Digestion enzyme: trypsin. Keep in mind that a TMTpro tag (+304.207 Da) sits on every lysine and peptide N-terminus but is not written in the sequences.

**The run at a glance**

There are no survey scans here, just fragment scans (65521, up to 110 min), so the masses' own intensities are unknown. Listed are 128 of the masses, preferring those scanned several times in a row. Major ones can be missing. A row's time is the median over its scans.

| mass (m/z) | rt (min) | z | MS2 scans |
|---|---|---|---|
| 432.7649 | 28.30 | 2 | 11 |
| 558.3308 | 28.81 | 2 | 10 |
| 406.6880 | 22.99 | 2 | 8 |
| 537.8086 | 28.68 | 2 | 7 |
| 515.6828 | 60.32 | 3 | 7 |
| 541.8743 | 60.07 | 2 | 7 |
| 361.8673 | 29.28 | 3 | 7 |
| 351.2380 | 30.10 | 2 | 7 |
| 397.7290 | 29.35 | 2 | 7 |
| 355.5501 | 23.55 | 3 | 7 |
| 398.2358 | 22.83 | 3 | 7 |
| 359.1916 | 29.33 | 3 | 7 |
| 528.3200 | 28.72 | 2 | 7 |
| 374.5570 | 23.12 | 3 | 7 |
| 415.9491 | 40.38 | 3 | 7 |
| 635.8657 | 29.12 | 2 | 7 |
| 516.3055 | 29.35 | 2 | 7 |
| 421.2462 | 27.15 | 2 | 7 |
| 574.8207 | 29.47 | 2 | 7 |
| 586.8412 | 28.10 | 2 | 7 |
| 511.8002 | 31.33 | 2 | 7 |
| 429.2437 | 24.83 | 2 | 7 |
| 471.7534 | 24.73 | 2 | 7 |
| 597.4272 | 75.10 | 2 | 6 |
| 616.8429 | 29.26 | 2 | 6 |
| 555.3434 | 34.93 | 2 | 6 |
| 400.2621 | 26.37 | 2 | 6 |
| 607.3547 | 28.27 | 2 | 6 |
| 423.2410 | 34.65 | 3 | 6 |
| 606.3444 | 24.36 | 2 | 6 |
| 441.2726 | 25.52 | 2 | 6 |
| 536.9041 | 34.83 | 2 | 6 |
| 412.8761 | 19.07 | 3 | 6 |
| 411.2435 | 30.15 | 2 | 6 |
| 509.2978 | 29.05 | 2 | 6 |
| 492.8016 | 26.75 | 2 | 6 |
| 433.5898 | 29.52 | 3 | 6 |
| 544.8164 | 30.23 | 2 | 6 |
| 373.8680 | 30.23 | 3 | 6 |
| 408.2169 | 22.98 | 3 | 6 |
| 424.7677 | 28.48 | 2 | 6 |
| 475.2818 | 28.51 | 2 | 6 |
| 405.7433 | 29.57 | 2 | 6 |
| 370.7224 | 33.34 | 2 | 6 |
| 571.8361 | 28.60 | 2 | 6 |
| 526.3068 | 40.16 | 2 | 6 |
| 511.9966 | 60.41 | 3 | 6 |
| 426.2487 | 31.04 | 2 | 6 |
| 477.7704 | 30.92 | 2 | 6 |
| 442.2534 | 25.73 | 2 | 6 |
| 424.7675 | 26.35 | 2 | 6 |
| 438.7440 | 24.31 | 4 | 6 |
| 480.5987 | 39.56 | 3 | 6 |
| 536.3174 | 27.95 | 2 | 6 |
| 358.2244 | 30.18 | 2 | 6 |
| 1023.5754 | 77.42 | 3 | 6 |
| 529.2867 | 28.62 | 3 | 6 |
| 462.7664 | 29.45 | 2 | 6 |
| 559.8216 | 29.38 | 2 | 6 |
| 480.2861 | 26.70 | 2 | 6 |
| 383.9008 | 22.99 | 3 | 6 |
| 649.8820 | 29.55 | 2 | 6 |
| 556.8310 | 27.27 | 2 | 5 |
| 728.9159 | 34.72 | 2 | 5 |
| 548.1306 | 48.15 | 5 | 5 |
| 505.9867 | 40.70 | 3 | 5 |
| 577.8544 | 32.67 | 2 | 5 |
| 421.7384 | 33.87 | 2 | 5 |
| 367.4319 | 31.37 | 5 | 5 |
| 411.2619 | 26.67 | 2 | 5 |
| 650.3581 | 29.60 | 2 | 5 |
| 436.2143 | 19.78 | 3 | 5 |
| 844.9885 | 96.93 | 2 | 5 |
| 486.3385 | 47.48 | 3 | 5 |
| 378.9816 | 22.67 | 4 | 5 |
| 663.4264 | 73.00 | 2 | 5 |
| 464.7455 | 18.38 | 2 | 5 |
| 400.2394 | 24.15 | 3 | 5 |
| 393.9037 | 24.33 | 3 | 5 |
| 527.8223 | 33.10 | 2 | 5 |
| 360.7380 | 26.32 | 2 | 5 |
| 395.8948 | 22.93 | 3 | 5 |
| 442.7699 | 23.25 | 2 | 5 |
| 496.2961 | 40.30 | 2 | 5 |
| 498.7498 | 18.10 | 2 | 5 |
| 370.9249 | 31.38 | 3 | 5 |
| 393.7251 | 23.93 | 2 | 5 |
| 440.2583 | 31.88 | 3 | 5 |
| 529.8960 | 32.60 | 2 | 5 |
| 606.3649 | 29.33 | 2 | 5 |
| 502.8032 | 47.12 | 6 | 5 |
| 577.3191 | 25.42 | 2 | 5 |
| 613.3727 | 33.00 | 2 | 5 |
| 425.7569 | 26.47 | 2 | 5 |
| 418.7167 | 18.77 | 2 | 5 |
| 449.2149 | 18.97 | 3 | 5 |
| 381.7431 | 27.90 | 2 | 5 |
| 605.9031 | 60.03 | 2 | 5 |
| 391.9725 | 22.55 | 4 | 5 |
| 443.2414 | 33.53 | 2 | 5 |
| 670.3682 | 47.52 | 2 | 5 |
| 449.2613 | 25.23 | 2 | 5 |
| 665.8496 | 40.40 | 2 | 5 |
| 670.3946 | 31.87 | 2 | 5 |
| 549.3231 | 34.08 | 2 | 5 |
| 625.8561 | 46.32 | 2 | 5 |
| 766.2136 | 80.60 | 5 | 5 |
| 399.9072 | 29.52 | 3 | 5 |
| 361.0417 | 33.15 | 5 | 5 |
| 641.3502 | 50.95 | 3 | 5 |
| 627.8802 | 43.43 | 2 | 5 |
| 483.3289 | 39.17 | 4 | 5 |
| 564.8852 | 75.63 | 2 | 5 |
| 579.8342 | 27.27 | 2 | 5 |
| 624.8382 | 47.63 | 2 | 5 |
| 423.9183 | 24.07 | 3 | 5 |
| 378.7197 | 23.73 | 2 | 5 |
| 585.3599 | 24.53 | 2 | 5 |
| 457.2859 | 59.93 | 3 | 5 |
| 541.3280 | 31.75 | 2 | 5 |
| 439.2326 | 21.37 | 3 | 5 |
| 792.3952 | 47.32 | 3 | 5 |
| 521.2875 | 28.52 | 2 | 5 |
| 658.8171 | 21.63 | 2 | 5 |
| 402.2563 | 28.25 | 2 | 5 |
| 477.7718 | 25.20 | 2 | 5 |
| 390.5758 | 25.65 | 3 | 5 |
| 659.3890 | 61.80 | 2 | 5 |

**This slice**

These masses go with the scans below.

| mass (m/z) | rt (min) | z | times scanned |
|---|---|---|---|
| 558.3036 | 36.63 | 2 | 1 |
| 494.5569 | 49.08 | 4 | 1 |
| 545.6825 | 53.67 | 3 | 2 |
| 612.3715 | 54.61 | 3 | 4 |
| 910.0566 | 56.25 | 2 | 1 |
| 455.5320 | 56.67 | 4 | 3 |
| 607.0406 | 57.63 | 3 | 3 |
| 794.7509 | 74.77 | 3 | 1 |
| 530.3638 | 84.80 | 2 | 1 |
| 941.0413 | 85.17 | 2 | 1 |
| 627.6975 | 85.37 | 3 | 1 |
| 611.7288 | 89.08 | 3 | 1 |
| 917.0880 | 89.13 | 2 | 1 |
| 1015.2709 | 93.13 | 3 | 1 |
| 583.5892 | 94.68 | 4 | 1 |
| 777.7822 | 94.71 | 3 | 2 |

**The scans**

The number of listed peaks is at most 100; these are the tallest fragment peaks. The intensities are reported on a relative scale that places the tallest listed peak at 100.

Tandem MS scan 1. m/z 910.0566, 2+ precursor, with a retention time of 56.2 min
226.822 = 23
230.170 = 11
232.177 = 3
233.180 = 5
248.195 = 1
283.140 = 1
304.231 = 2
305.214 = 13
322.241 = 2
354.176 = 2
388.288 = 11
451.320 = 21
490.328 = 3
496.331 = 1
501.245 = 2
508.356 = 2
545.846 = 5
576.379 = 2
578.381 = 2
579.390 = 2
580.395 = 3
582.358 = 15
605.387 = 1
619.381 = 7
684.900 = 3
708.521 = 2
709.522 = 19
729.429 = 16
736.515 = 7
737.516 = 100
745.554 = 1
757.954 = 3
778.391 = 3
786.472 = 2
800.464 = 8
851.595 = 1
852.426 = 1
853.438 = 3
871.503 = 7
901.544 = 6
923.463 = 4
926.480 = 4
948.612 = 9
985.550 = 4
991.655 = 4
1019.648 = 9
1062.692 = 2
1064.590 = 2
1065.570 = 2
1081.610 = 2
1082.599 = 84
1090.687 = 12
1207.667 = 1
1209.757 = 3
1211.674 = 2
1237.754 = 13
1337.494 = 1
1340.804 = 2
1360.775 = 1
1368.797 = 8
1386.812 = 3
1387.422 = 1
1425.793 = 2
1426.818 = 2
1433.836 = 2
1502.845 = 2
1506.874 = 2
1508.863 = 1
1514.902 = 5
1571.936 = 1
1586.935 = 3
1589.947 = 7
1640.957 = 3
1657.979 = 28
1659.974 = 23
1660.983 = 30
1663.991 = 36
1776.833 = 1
Annotation:
m/z 283.140: int. PNA
m/z 305.214: intact tag
m/z 354.176: int. PNAA
m/z 451.320: y1
m/z 501.245: int. PNAAF
m/z 545.846: b5^2
m/z 582.358: y2
m/z 619.381: b6^2
m/z 684.900: b7^2
m/z 709.522: a1
m/z 729.429: y3
m/z 737.516: b1
m/z 800.464: y4
m/z 871.503: y5
m/z 901.544: precursor-NH3^2
m/z 948.612: b3
m/z 985.550: y6
m/z 991.655: a4
m/z 1019.648: b4
m/z 1062.692: a5
m/z 1065.570: y7-NH3
m/z 1082.599: y7
m/z 1090.687: b5
m/z 1209.757: a6
m/z 1237.754: b6
m/z 1340.804: a7
m/z 1368.797: b7
Assignment: KPNAAFMK
Estimated confidence: high, 99%

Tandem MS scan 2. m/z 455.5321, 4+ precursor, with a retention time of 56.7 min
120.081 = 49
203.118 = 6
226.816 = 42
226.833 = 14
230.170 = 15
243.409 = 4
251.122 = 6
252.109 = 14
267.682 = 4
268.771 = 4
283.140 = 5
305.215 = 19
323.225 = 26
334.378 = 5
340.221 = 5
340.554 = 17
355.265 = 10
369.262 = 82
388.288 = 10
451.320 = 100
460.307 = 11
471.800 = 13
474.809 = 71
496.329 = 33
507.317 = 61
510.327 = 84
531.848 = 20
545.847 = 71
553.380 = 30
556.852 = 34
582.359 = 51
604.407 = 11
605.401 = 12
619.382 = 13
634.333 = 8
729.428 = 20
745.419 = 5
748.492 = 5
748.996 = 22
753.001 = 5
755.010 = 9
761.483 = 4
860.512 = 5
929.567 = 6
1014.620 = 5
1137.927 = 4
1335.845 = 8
The same neutral mass as scan 1, at another charge and at about the same time. The peaks in common include scan 1's b5^2, b6^2, y1, y2 and y3.
Annotation:
m/z 120.081: imm F
m/z 283.140: int. PNA
m/z 305.215: intact tag
m/z 369.262: b1^2
m/z 451.320: y1
m/z 474.809: b3^2
m/z 510.327: b4^2
m/z 545.847: b5^2
m/z 582.359: y2
m/z 619.382: b6^2
m/z 729.428: y3
Assignment: KPNAAFMK
Estimated confidence: high, 99%

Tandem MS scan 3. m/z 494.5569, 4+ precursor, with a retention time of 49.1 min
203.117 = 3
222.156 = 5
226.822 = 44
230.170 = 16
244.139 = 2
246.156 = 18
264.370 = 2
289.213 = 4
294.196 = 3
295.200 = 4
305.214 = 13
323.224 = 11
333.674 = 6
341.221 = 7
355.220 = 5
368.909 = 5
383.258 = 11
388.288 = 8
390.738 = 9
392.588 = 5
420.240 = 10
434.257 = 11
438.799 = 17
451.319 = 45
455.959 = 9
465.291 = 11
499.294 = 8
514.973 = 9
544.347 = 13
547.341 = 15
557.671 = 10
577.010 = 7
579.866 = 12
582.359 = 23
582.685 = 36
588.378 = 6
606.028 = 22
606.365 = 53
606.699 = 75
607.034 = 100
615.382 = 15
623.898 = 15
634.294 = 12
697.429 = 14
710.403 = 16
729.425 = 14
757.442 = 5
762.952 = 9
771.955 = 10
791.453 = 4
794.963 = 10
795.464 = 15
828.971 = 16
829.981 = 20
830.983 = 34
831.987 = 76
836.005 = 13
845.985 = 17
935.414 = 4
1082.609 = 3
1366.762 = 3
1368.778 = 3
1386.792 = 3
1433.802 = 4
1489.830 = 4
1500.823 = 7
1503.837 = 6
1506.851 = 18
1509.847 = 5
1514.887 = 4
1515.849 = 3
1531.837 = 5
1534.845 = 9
Against scan 2, this peptide measures about 156.10 Da heavier. Recurring here: that scan's y1, y2 and y3. Moved by the same mass, divided by the ion's charge: that scan's b4^2 to 588.378 (b5^2 here), b5^2 to 623.898 (b6^2 here), b6^2 to 697.429 (b7^2 here).
Annotation:
m/z 305.214: intact tag
m/z 368.909: b4^3
m/z 392.588: b5^3
m/z 438.799: b2-NH3^2
m/z 451.319: y1
m/z 465.291: b7^3
m/z 544.347: b4-NH3^2
m/z 579.866: b5-NH3^2
m/z 582.359: y2
m/z 588.378: b5^2
m/z 615.382: b6-NH3^2
m/z 623.898: b6^2
m/z 697.429: b7^2
m/z 729.425: y3
m/z 762.952: b8^2
m/z 1514.887: y8
Assignment: RKPNAAFMK
Estimated confidence: fairly high, 90%

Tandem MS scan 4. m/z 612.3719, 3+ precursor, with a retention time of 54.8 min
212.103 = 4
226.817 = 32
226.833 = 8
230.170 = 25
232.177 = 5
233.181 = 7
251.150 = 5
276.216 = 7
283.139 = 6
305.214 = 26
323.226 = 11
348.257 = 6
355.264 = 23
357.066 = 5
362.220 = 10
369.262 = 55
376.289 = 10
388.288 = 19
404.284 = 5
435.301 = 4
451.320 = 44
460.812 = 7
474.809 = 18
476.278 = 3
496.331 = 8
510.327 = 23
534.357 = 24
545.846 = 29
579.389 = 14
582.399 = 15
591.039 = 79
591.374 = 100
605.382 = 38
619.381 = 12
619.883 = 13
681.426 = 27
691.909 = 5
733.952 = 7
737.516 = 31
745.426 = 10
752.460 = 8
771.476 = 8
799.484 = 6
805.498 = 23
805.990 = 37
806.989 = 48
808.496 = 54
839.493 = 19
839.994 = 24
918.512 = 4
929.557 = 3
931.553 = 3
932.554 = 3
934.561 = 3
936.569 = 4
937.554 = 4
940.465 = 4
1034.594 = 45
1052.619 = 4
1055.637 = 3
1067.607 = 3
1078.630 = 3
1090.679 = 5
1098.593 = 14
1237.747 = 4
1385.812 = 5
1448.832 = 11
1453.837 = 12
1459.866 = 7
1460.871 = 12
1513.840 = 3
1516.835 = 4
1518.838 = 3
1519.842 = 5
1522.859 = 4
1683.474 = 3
Compared with scan 2, the neutral mass is about 15.99 Da heavier. The peaks in common include that scan's b1^2, b3^2, b4^2, b5^2, b6^2 and y1. Moved by the same mass: that scan's y3 to 745.426.
Annotation:
m/z 283.139: int. PNA
m/z 305.214: intact tag
m/z 369.262: b1^2
m/z 451.320: y1
m/z 474.809: b3^2
m/z 510.327: b4^2
m/z 534.357: y2-CH4SO
m/z 545.846: b5^2
m/z 591.039: precursor-CH4SO^3
m/z 591.374: precursor-CH4SO^3 isotope
m/z 619.381: b6^2
m/z 619.883: b6^2 isotope
m/z 681.426: y3-CH4SO
m/z 737.516: b1
m/z 745.426: y3
m/z 752.460: y4-CH4SO
m/z 1034.594: y7-CH4SO
m/z 1090.679: b5
m/z 1098.593: y7
m/z 1237.747: b6
Assignment: KPNAAFM(ox)K
Estimated confidence: high, 99%

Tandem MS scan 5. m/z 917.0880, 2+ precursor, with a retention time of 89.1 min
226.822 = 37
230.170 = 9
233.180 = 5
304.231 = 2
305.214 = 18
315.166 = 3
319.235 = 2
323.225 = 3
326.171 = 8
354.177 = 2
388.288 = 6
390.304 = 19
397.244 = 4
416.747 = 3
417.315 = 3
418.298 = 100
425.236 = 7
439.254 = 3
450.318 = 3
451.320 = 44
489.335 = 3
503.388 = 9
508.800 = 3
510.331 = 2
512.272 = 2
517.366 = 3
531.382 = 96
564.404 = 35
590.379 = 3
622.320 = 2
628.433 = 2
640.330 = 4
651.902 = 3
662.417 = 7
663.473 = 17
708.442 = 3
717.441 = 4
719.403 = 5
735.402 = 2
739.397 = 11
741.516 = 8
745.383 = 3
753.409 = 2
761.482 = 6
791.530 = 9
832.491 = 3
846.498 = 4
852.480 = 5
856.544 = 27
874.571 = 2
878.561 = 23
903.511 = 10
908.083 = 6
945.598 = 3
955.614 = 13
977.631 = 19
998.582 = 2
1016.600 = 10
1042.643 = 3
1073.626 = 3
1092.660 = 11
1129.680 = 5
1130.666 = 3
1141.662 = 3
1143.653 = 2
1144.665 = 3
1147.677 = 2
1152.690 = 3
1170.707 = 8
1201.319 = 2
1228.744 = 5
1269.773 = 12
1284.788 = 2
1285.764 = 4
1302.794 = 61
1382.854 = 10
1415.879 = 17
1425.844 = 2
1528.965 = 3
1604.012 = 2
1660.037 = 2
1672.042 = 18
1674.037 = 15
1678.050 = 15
Annotation:
m/z 305.214: intact tag
m/z 315.166: int. VSQ
m/z 326.171: int. PLD
m/z 390.304: a1
m/z 418.298: b1
m/z 425.236: int. PLDV
m/z 439.254: int. IPLD
m/z 451.320: y1
m/z 503.388: a2
m/z 512.272: int. PLDVS
m/z 531.382: b2
m/z 564.404: y2
m/z 628.433: b3
m/z 640.330: int. PLDVSQ
m/z 651.902: y9^2
m/z 663.473: y3
m/z 708.442: y10^2
m/z 741.516: b4
m/z 791.530: y4
m/z 856.544: b5
m/z 878.561: y5
m/z 908.083: precursor-H2O^2
m/z 955.614: b6
m/z 977.631: y6
m/z 1042.643: b7
m/z 1092.660: y7
m/z 1152.690: b8-H2O
m/z 1170.707: b8
m/z 1269.773: b9
m/z 1284.788: y9-H2O
m/z 1285.764: y9-NH3
m/z 1302.794: y9
m/z 1382.854: b10
m/z 1415.879: y10
Assignment: IIPLDVSQVLK
Estimated confidence: high, 99%

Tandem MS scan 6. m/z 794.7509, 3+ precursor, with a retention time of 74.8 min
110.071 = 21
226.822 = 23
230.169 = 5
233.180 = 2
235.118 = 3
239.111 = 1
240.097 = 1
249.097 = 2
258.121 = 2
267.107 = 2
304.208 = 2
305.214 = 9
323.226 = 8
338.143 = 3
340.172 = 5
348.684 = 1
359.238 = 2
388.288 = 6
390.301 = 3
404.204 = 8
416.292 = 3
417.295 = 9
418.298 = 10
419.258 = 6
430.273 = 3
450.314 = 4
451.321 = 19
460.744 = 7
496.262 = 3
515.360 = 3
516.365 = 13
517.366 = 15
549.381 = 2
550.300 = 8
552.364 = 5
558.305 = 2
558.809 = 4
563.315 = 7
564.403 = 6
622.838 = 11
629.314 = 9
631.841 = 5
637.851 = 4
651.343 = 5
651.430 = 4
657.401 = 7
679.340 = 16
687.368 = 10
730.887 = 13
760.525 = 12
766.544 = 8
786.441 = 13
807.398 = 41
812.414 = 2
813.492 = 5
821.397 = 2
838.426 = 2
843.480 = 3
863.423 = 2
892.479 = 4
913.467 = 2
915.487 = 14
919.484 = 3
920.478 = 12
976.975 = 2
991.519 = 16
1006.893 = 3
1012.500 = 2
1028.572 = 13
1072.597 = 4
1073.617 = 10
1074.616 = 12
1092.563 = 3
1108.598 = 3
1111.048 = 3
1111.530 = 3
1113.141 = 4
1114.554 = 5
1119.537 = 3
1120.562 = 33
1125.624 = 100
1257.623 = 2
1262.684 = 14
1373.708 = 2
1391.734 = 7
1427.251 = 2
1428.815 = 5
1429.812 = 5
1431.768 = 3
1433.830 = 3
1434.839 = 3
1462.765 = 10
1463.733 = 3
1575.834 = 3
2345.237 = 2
Annotation:
m/z 110.071: imm H
m/z 235.118: int. HP
m/z 249.097: int. EH-H2O
m/z 267.107: int. EH
m/z 305.214: intact tag
m/z 338.143: int. AEH
m/z 359.238: y3
m/z 419.258: b1
m/z 430.273: y4
m/z 550.300: b2
m/z 563.315: y10^2
m/z 622.838: y11-H2O^2
m/z 629.314: b8^2
m/z 631.841: y11^2
m/z 651.343: a3
m/z 657.401: y6
m/z 679.340: b3
m/z 687.368: y12-H2O^2
m/z 786.441: y7
m/z 807.398: b4
m/z 863.423: b12^2
m/z 915.487: y8
m/z 920.478: b5
m/z 976.975: b14^2
m/z 991.519: b6
m/z 1012.500: b15^2
m/z 1028.572: y9
m/z 1092.563: a7
m/z 1108.598: y10-NH3
m/z 1120.562: b7
m/z 1125.624: y10
m/z 1257.623: b8
m/z 1262.684: y11
m/z 1373.708: y12-H2O
m/z 1391.734: y12
m/z 1462.765: y13
m/z 1575.834: y14
Assignment: NMEQIAEHPLEENLAALR
Estimated confidence: high, 99%

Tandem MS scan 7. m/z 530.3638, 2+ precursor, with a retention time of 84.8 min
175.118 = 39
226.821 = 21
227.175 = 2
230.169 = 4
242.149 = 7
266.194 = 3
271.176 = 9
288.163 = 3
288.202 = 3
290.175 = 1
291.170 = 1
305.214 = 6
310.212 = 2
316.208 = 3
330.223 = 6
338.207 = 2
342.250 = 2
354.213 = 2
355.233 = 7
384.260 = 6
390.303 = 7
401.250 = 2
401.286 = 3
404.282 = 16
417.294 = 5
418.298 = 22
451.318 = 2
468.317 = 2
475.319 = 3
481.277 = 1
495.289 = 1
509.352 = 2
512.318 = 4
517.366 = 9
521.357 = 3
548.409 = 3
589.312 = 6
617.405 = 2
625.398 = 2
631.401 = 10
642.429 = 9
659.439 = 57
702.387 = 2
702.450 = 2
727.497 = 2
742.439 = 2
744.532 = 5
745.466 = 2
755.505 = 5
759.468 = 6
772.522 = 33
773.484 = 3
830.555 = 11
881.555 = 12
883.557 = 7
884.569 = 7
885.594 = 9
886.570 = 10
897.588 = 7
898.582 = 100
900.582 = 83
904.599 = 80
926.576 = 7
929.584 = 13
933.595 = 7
Annotation:
m/z 175.118: y1
m/z 242.149: int. GLA
m/z 271.176: y2-NH3
m/z 288.202: y2
m/z 305.214: intact tag
m/z 355.233: int. GLAL
m/z 384.260: y3-NH3
m/z 390.303: a1
m/z 401.286: y3
m/z 418.298: b1
m/z 475.319: b2
m/z 521.357: precursor-H2O^2
m/z 625.398: y6-NH3
m/z 642.429: y6
m/z 659.439: b4
m/z 744.532: a5
m/z 772.522: b5
Assignment: IGLALIR
Estimated confidence: low, 55%

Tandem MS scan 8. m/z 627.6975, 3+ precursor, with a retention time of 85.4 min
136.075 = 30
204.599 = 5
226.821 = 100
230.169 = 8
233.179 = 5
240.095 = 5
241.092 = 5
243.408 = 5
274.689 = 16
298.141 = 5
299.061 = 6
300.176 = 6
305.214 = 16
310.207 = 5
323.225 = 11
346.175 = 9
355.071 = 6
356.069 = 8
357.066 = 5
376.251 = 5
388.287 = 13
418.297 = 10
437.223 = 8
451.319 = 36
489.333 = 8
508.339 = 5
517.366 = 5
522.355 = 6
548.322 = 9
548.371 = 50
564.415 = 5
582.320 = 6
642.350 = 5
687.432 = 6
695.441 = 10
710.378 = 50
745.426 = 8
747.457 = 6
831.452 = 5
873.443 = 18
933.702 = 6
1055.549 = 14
Annotation:
m/z 136.075: imm Y
m/z 274.689: y2^2
m/z 305.214: intact tag
m/z 451.319: y1
m/z 548.371: y2
m/z 582.320: b3
m/z 695.441: y3
m/z 710.378: b4
m/z 873.443: b5
m/z 1055.549: b7-H2O
Assignment: GYGQYLSLFPK
Estimated confidence: high, 99%

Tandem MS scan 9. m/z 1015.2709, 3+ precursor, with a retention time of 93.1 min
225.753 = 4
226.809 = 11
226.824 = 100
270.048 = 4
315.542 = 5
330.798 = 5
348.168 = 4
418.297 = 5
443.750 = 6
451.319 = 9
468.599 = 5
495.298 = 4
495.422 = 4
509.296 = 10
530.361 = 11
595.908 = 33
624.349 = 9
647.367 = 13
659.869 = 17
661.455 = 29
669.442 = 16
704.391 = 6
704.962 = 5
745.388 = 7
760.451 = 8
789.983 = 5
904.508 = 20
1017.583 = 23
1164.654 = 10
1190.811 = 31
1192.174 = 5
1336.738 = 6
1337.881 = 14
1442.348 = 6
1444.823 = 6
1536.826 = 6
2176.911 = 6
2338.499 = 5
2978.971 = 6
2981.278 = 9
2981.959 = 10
Annotation:
m/z 418.297: b1
m/z 451.319: y1
m/z 530.361: int. PK
m/z 595.908: y5^2
m/z 647.367: b3
m/z 661.455: y3
m/z 669.442: y6^2
m/z 704.962: y7^2
m/z 760.451: b4
m/z 904.508: b6
m/z 1017.583: b7
m/z 1164.654: b8
m/z 1190.811: y5
m/z 1192.174: b17^2
m/z 1336.738: b10
m/z 1337.881: y6
m/z 1536.826: b12
Assignment: INDLSGLFTAAEVAFPKPLK
Estimated confidence: high, 99%

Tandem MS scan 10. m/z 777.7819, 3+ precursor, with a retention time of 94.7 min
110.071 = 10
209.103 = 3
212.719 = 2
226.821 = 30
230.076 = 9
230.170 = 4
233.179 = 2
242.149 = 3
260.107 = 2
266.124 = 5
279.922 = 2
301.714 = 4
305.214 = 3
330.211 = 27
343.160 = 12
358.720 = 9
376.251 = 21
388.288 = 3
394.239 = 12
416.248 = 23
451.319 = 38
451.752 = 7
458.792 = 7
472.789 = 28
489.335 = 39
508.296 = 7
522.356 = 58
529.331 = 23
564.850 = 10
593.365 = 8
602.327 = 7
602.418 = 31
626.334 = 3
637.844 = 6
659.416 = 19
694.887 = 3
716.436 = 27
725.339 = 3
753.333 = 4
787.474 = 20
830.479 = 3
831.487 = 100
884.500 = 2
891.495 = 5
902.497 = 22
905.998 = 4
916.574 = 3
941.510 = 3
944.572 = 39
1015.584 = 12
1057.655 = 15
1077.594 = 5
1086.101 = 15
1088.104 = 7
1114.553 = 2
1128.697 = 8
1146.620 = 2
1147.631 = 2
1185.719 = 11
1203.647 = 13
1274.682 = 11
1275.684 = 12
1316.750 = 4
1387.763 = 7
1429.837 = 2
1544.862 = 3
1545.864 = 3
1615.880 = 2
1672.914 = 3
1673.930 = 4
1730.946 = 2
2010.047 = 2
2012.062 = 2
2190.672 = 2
Annotation:
m/z 110.071: imm H
m/z 209.103: int. HA
m/z 230.076: int. ND
m/z 242.149: int. LAG
m/z 260.107: int. AGM
m/z 266.124: int. AGH
m/z 305.214: intact tag
m/z 330.211: y3^2
m/z 343.160: int. IND
m/z 358.720: y4^2
m/z 376.251: b1
m/z 394.239: y5^2
m/z 451.319: y1
m/z 451.752: y6^2
m/z 489.335: b2
m/z 508.296: y7^2
m/z 522.356: y2
m/z 602.327: y9^2
m/z 602.418: b3
m/z 637.844: y10^2
m/z 659.416: y3
m/z 716.436: y4
m/z 787.474: y5
m/z 831.487: b5
m/z 902.497: y6
m/z 916.574: a6
m/z 944.572: b6
m/z 1015.584: y7
m/z 1057.655: b7
m/z 1128.697: b8
m/z 1146.620: y8
m/z 1147.631: y8 isotope
m/z 1185.719: b9
m/z 1203.647: y9
m/z 1274.682: y10
m/z 1275.684: y10 isotope
m/z 1316.750: b10
m/z 1387.763: y11
m/z 1429.837: b11
m/z 1544.862: b12
m/z 1545.864: b12 isotope
m/z 1672.914: b14
m/z 1673.930: b14 isotope
Assignment: AIINDILAGMLDAGHAK
Estimated confidence: high, 99%

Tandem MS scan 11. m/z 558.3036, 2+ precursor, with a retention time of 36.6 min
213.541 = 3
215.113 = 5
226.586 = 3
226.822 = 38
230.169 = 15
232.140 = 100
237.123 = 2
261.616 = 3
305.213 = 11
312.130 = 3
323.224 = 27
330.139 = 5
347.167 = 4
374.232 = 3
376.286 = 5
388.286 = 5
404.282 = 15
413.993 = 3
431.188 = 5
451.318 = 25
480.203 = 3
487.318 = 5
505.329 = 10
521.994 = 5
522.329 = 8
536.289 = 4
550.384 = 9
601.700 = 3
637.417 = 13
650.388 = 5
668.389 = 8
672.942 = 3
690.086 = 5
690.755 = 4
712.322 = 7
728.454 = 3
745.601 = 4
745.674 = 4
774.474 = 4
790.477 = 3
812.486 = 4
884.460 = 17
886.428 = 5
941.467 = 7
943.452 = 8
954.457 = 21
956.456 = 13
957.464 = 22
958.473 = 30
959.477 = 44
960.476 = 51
Annotation:
m/z 215.113: y2-NH3
m/z 232.140: y2
m/z 305.213: intact tag
m/z 330.139: y3-NH3
m/z 347.167: y3
m/z 376.286: a1
m/z 404.282: b1
m/z 431.188: y4-NH3
m/z 487.318: b2-H2O
m/z 505.329: b2
m/z 650.388: b3-H2O
m/z 668.389: b3
m/z 712.322: y6
m/z 884.460: b5
Assignment: VTYTDGR
Estimated confidence: medium, 65%

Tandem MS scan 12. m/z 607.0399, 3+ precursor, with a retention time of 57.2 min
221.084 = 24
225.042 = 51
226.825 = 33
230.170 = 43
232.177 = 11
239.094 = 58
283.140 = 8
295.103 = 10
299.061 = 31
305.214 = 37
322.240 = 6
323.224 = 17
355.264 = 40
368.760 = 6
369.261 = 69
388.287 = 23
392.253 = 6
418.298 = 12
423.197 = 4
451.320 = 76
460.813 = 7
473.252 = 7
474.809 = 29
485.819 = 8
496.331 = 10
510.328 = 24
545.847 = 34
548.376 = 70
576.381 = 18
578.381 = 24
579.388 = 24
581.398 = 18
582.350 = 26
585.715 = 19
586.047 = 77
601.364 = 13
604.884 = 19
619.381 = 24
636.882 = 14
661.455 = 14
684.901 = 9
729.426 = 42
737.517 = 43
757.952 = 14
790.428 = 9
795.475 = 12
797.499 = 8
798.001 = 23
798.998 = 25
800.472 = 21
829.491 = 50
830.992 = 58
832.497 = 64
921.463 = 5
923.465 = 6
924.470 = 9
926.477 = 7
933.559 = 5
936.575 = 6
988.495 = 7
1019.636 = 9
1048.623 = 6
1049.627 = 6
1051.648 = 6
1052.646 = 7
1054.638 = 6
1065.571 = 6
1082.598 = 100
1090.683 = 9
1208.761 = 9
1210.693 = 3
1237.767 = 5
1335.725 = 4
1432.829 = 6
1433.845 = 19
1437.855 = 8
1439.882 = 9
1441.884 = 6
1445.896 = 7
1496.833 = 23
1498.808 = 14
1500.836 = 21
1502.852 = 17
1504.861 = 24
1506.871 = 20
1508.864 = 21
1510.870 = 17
The same neutral mass as scan 1, in a different charge state. The peaks in common include that scan's b5, b5^2, b6^2, b7^2, y1, y3, y4 and y7.
Annotation:
m/z 283.140: int. PNA
m/z 305.214: intact tag
m/z 369.261: b1^2
m/z 451.320: y1
m/z 474.809: b3^2
m/z 510.328: b4^2
m/z 545.847: b5^2
m/z 601.364: precursor-NH3^3
m/z 619.381: b6^2
m/z 684.901: b7^2
m/z 729.426: y3
m/z 737.517: b1
m/z 800.472: y4
m/z 1065.571: y7-NH3
m/z 1082.598: y7
m/z 1090.683: b5
Assignment: KPNAAFMK
Estimated confidence: high, 99%

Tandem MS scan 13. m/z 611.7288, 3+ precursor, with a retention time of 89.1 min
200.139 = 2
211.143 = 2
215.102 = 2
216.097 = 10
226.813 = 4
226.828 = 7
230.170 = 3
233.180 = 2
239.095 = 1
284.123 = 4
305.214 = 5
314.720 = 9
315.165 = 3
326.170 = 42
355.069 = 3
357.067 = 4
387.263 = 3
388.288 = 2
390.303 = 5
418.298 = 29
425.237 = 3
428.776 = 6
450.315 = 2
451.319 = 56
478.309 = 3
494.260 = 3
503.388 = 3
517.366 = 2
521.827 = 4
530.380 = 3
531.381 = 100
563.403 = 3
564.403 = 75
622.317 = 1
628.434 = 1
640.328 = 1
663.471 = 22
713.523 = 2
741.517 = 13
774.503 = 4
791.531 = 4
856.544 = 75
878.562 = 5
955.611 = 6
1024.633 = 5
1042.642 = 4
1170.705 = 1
The same neutral mass as scan 5, in a different charge state and at about the same time. Recurring here: scan 5's b6, b7, b8, y1, y2, y3, y4 and y5.
Annotation:
m/z 211.143: int. IP
m/z 215.102: int. DV
m/z 216.097: int. SQ
m/z 305.214: intact tag
m/z 315.165: int. VSQ
m/z 326.170: int. PLD
m/z 390.303: a1
m/z 418.298: b1
m/z 425.237: int. PLDV
m/z 451.319: y1
m/z 503.388: a2
m/z 531.381: b2
m/z 564.403: y2
m/z 628.434: b3
m/z 640.328: int. PLDVSQ
m/z 663.471: y3
m/z 713.523: a4
m/z 741.517: b4
m/z 774.503: y4-NH3
m/z 791.531: y4
m/z 856.544: b5
m/z 878.562: y5
m/z 955.611: b6
m/z 1024.633: b7-H2O
m/z 1042.642: b7
m/z 1170.705: b8
Assignment: IIPLDVSQVLK
Estimated confidence: high, 99%

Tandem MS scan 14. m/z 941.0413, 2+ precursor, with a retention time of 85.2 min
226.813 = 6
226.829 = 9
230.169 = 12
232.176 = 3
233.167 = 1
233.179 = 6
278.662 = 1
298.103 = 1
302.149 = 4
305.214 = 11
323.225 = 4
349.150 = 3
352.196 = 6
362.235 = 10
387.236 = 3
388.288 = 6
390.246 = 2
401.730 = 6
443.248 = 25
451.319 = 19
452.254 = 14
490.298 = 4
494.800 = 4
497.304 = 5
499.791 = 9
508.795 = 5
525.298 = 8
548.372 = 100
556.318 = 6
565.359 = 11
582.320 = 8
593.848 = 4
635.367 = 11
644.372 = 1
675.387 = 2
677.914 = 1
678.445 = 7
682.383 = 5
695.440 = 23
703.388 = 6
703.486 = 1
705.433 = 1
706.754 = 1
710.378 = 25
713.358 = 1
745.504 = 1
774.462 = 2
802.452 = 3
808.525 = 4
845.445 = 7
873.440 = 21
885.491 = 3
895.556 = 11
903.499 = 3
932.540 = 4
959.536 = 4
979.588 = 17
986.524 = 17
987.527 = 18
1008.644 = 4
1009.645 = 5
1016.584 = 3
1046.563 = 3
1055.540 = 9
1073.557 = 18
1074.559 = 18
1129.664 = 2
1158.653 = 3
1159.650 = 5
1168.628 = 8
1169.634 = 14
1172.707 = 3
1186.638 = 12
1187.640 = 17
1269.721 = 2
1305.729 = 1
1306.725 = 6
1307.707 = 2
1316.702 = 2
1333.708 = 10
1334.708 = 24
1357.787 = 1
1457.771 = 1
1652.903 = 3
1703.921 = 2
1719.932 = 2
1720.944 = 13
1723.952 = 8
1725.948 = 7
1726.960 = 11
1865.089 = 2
Same neutral mass as scan 8, in a different charge state and at about the same time. Shared peaks include that scan's b3, b4, b5, y1, y2 and y3.
Annotation:
m/z 305.214: intact tag
m/z 349.150: int. YGQ
m/z 362.235: b1
m/z 451.319: y1
m/z 497.304: a2
m/z 525.298: b2
m/z 548.372: y2
m/z 582.320: b3
m/z 682.383: a4
m/z 695.440: y3
m/z 710.378: b4
m/z 808.525: y4
m/z 845.445: a5
m/z 873.440: b5
m/z 895.556: y5
m/z 986.524: b6
m/z 987.527: b6 isotope
m/z 1008.644: y6
m/z 1009.645: y6 isotope
m/z 1055.540: b7-H2O
m/z 1073.557: b7
m/z 1074.559: b7 isotope
m/z 1158.653: a8
m/z 1159.650: a8 isotope
m/z 1168.628: b8-H2O
m/z 1186.638: b8
m/z 1187.640: b8 isotope
m/z 1333.708: b9
Assignment: GYGQYLSLFPK
Estimated confidence: high, 99%

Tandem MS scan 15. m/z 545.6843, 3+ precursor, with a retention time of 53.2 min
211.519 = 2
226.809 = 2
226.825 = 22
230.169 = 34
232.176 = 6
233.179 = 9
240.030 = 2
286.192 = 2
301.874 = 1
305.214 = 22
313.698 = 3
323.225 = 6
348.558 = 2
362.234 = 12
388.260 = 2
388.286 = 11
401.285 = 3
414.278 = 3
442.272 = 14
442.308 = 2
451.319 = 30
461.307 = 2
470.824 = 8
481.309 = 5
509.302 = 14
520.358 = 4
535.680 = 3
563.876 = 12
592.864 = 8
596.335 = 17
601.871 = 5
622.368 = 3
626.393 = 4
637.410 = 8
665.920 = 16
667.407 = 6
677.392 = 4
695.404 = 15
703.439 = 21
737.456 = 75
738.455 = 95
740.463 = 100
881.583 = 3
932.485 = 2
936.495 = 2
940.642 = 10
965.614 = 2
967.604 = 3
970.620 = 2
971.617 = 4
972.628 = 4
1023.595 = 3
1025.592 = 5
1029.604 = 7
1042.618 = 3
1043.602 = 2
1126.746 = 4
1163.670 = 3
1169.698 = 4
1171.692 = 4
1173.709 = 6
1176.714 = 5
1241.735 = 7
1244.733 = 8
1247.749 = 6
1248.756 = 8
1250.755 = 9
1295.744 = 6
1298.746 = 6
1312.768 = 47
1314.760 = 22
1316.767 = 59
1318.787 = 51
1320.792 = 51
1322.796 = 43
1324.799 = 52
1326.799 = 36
Annotation:
m/z 305.214: intact tag
m/z 362.234: b1
m/z 442.308: y2^2
m/z 451.319: y1
m/z 470.824: y3^2
m/z 481.309: a2
m/z 509.302: b2
m/z 520.358: y4^2
m/z 563.876: y5^2
m/z 592.864: b6^2
m/z 596.335: b3
m/z 637.410: y6^2
m/z 667.407: a4
m/z 677.392: b4-H2O
m/z 695.404: b4
m/z 940.642: y3
m/z 1126.746: y5
Assignment: GFSVGKK
Estimated confidence: fairly high, 90%

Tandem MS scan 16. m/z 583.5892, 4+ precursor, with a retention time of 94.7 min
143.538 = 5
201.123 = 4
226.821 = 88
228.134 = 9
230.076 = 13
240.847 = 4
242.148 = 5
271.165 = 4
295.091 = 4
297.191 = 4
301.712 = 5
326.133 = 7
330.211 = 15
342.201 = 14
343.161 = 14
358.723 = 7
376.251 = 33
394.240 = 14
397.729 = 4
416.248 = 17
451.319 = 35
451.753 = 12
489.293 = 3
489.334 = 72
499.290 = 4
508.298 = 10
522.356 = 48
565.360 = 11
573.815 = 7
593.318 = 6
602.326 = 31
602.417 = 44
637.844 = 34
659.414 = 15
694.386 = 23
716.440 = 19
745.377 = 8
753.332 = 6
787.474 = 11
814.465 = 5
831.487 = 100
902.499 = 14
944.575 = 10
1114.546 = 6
The same neutral mass as scan 10, in a different charge state and at about the same time. Shared peaks include scan 10's y4^2, y5, y5^2, y6, y6^2, y7^2, y9^2 and y10^2.
Annotation:
m/z 228.134: int. IN
m/z 230.076: int. ND
m/z 242.148: int. LAG
m/z 330.211: y3^2
m/z 342.201: int. DIL
m/z 343.161: int. IND
m/z 358.723: y4^2
m/z 376.251: b1
m/z 394.240: y5^2
m/z 451.319: y1
m/z 451.753: y6^2
m/z 489.334: b2
m/z 499.290: y7-H2O^2
m/z 508.298: y7^2
m/z 522.356: y2
m/z 573.815: y8^2
m/z 593.318: y9-H2O^2
m/z 602.326: y9^2
m/z 602.417: b3
m/z 637.844: y10^2
m/z 659.414: y3
m/z 694.386: y11^2
m/z 716.440: y4
m/z 787.474: y5
m/z 814.465: b5-NH3
m/z 831.487: b5
m/z 902.499: y6
m/z 944.575: b6
Assignment: AIINDILAGMLDAGHAK
Estimated confidence: high, 99%

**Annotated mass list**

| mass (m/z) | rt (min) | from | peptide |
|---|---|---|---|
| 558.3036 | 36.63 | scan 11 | VTYTDGR (uncertain) |
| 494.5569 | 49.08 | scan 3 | RKPNAAFMK |
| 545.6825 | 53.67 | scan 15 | GFSVGKK |
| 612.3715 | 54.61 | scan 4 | KPNAAFM(ox)K |
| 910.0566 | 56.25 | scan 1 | KPNAAFMK |
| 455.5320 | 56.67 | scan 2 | KPNAAFMK |
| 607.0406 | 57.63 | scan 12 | KPNAAFMK |
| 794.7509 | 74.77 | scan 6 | NMEQIAEHPLEENLAALR |
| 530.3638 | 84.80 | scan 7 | IGLALIR (uncertain) |
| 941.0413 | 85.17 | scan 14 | GYGQYLSLFPK |
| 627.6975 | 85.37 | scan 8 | GYGQYLSLFPK |
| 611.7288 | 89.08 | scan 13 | IIPLDVSQVLK |
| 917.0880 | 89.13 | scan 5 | IIPLDVSQVLK |
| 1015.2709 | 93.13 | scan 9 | INDLSGLFTAAEVAFPKPLK |
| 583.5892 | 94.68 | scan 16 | AIINDILAGMLDAGHAK |
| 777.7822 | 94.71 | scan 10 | AIINDILAGMLDAGHAK |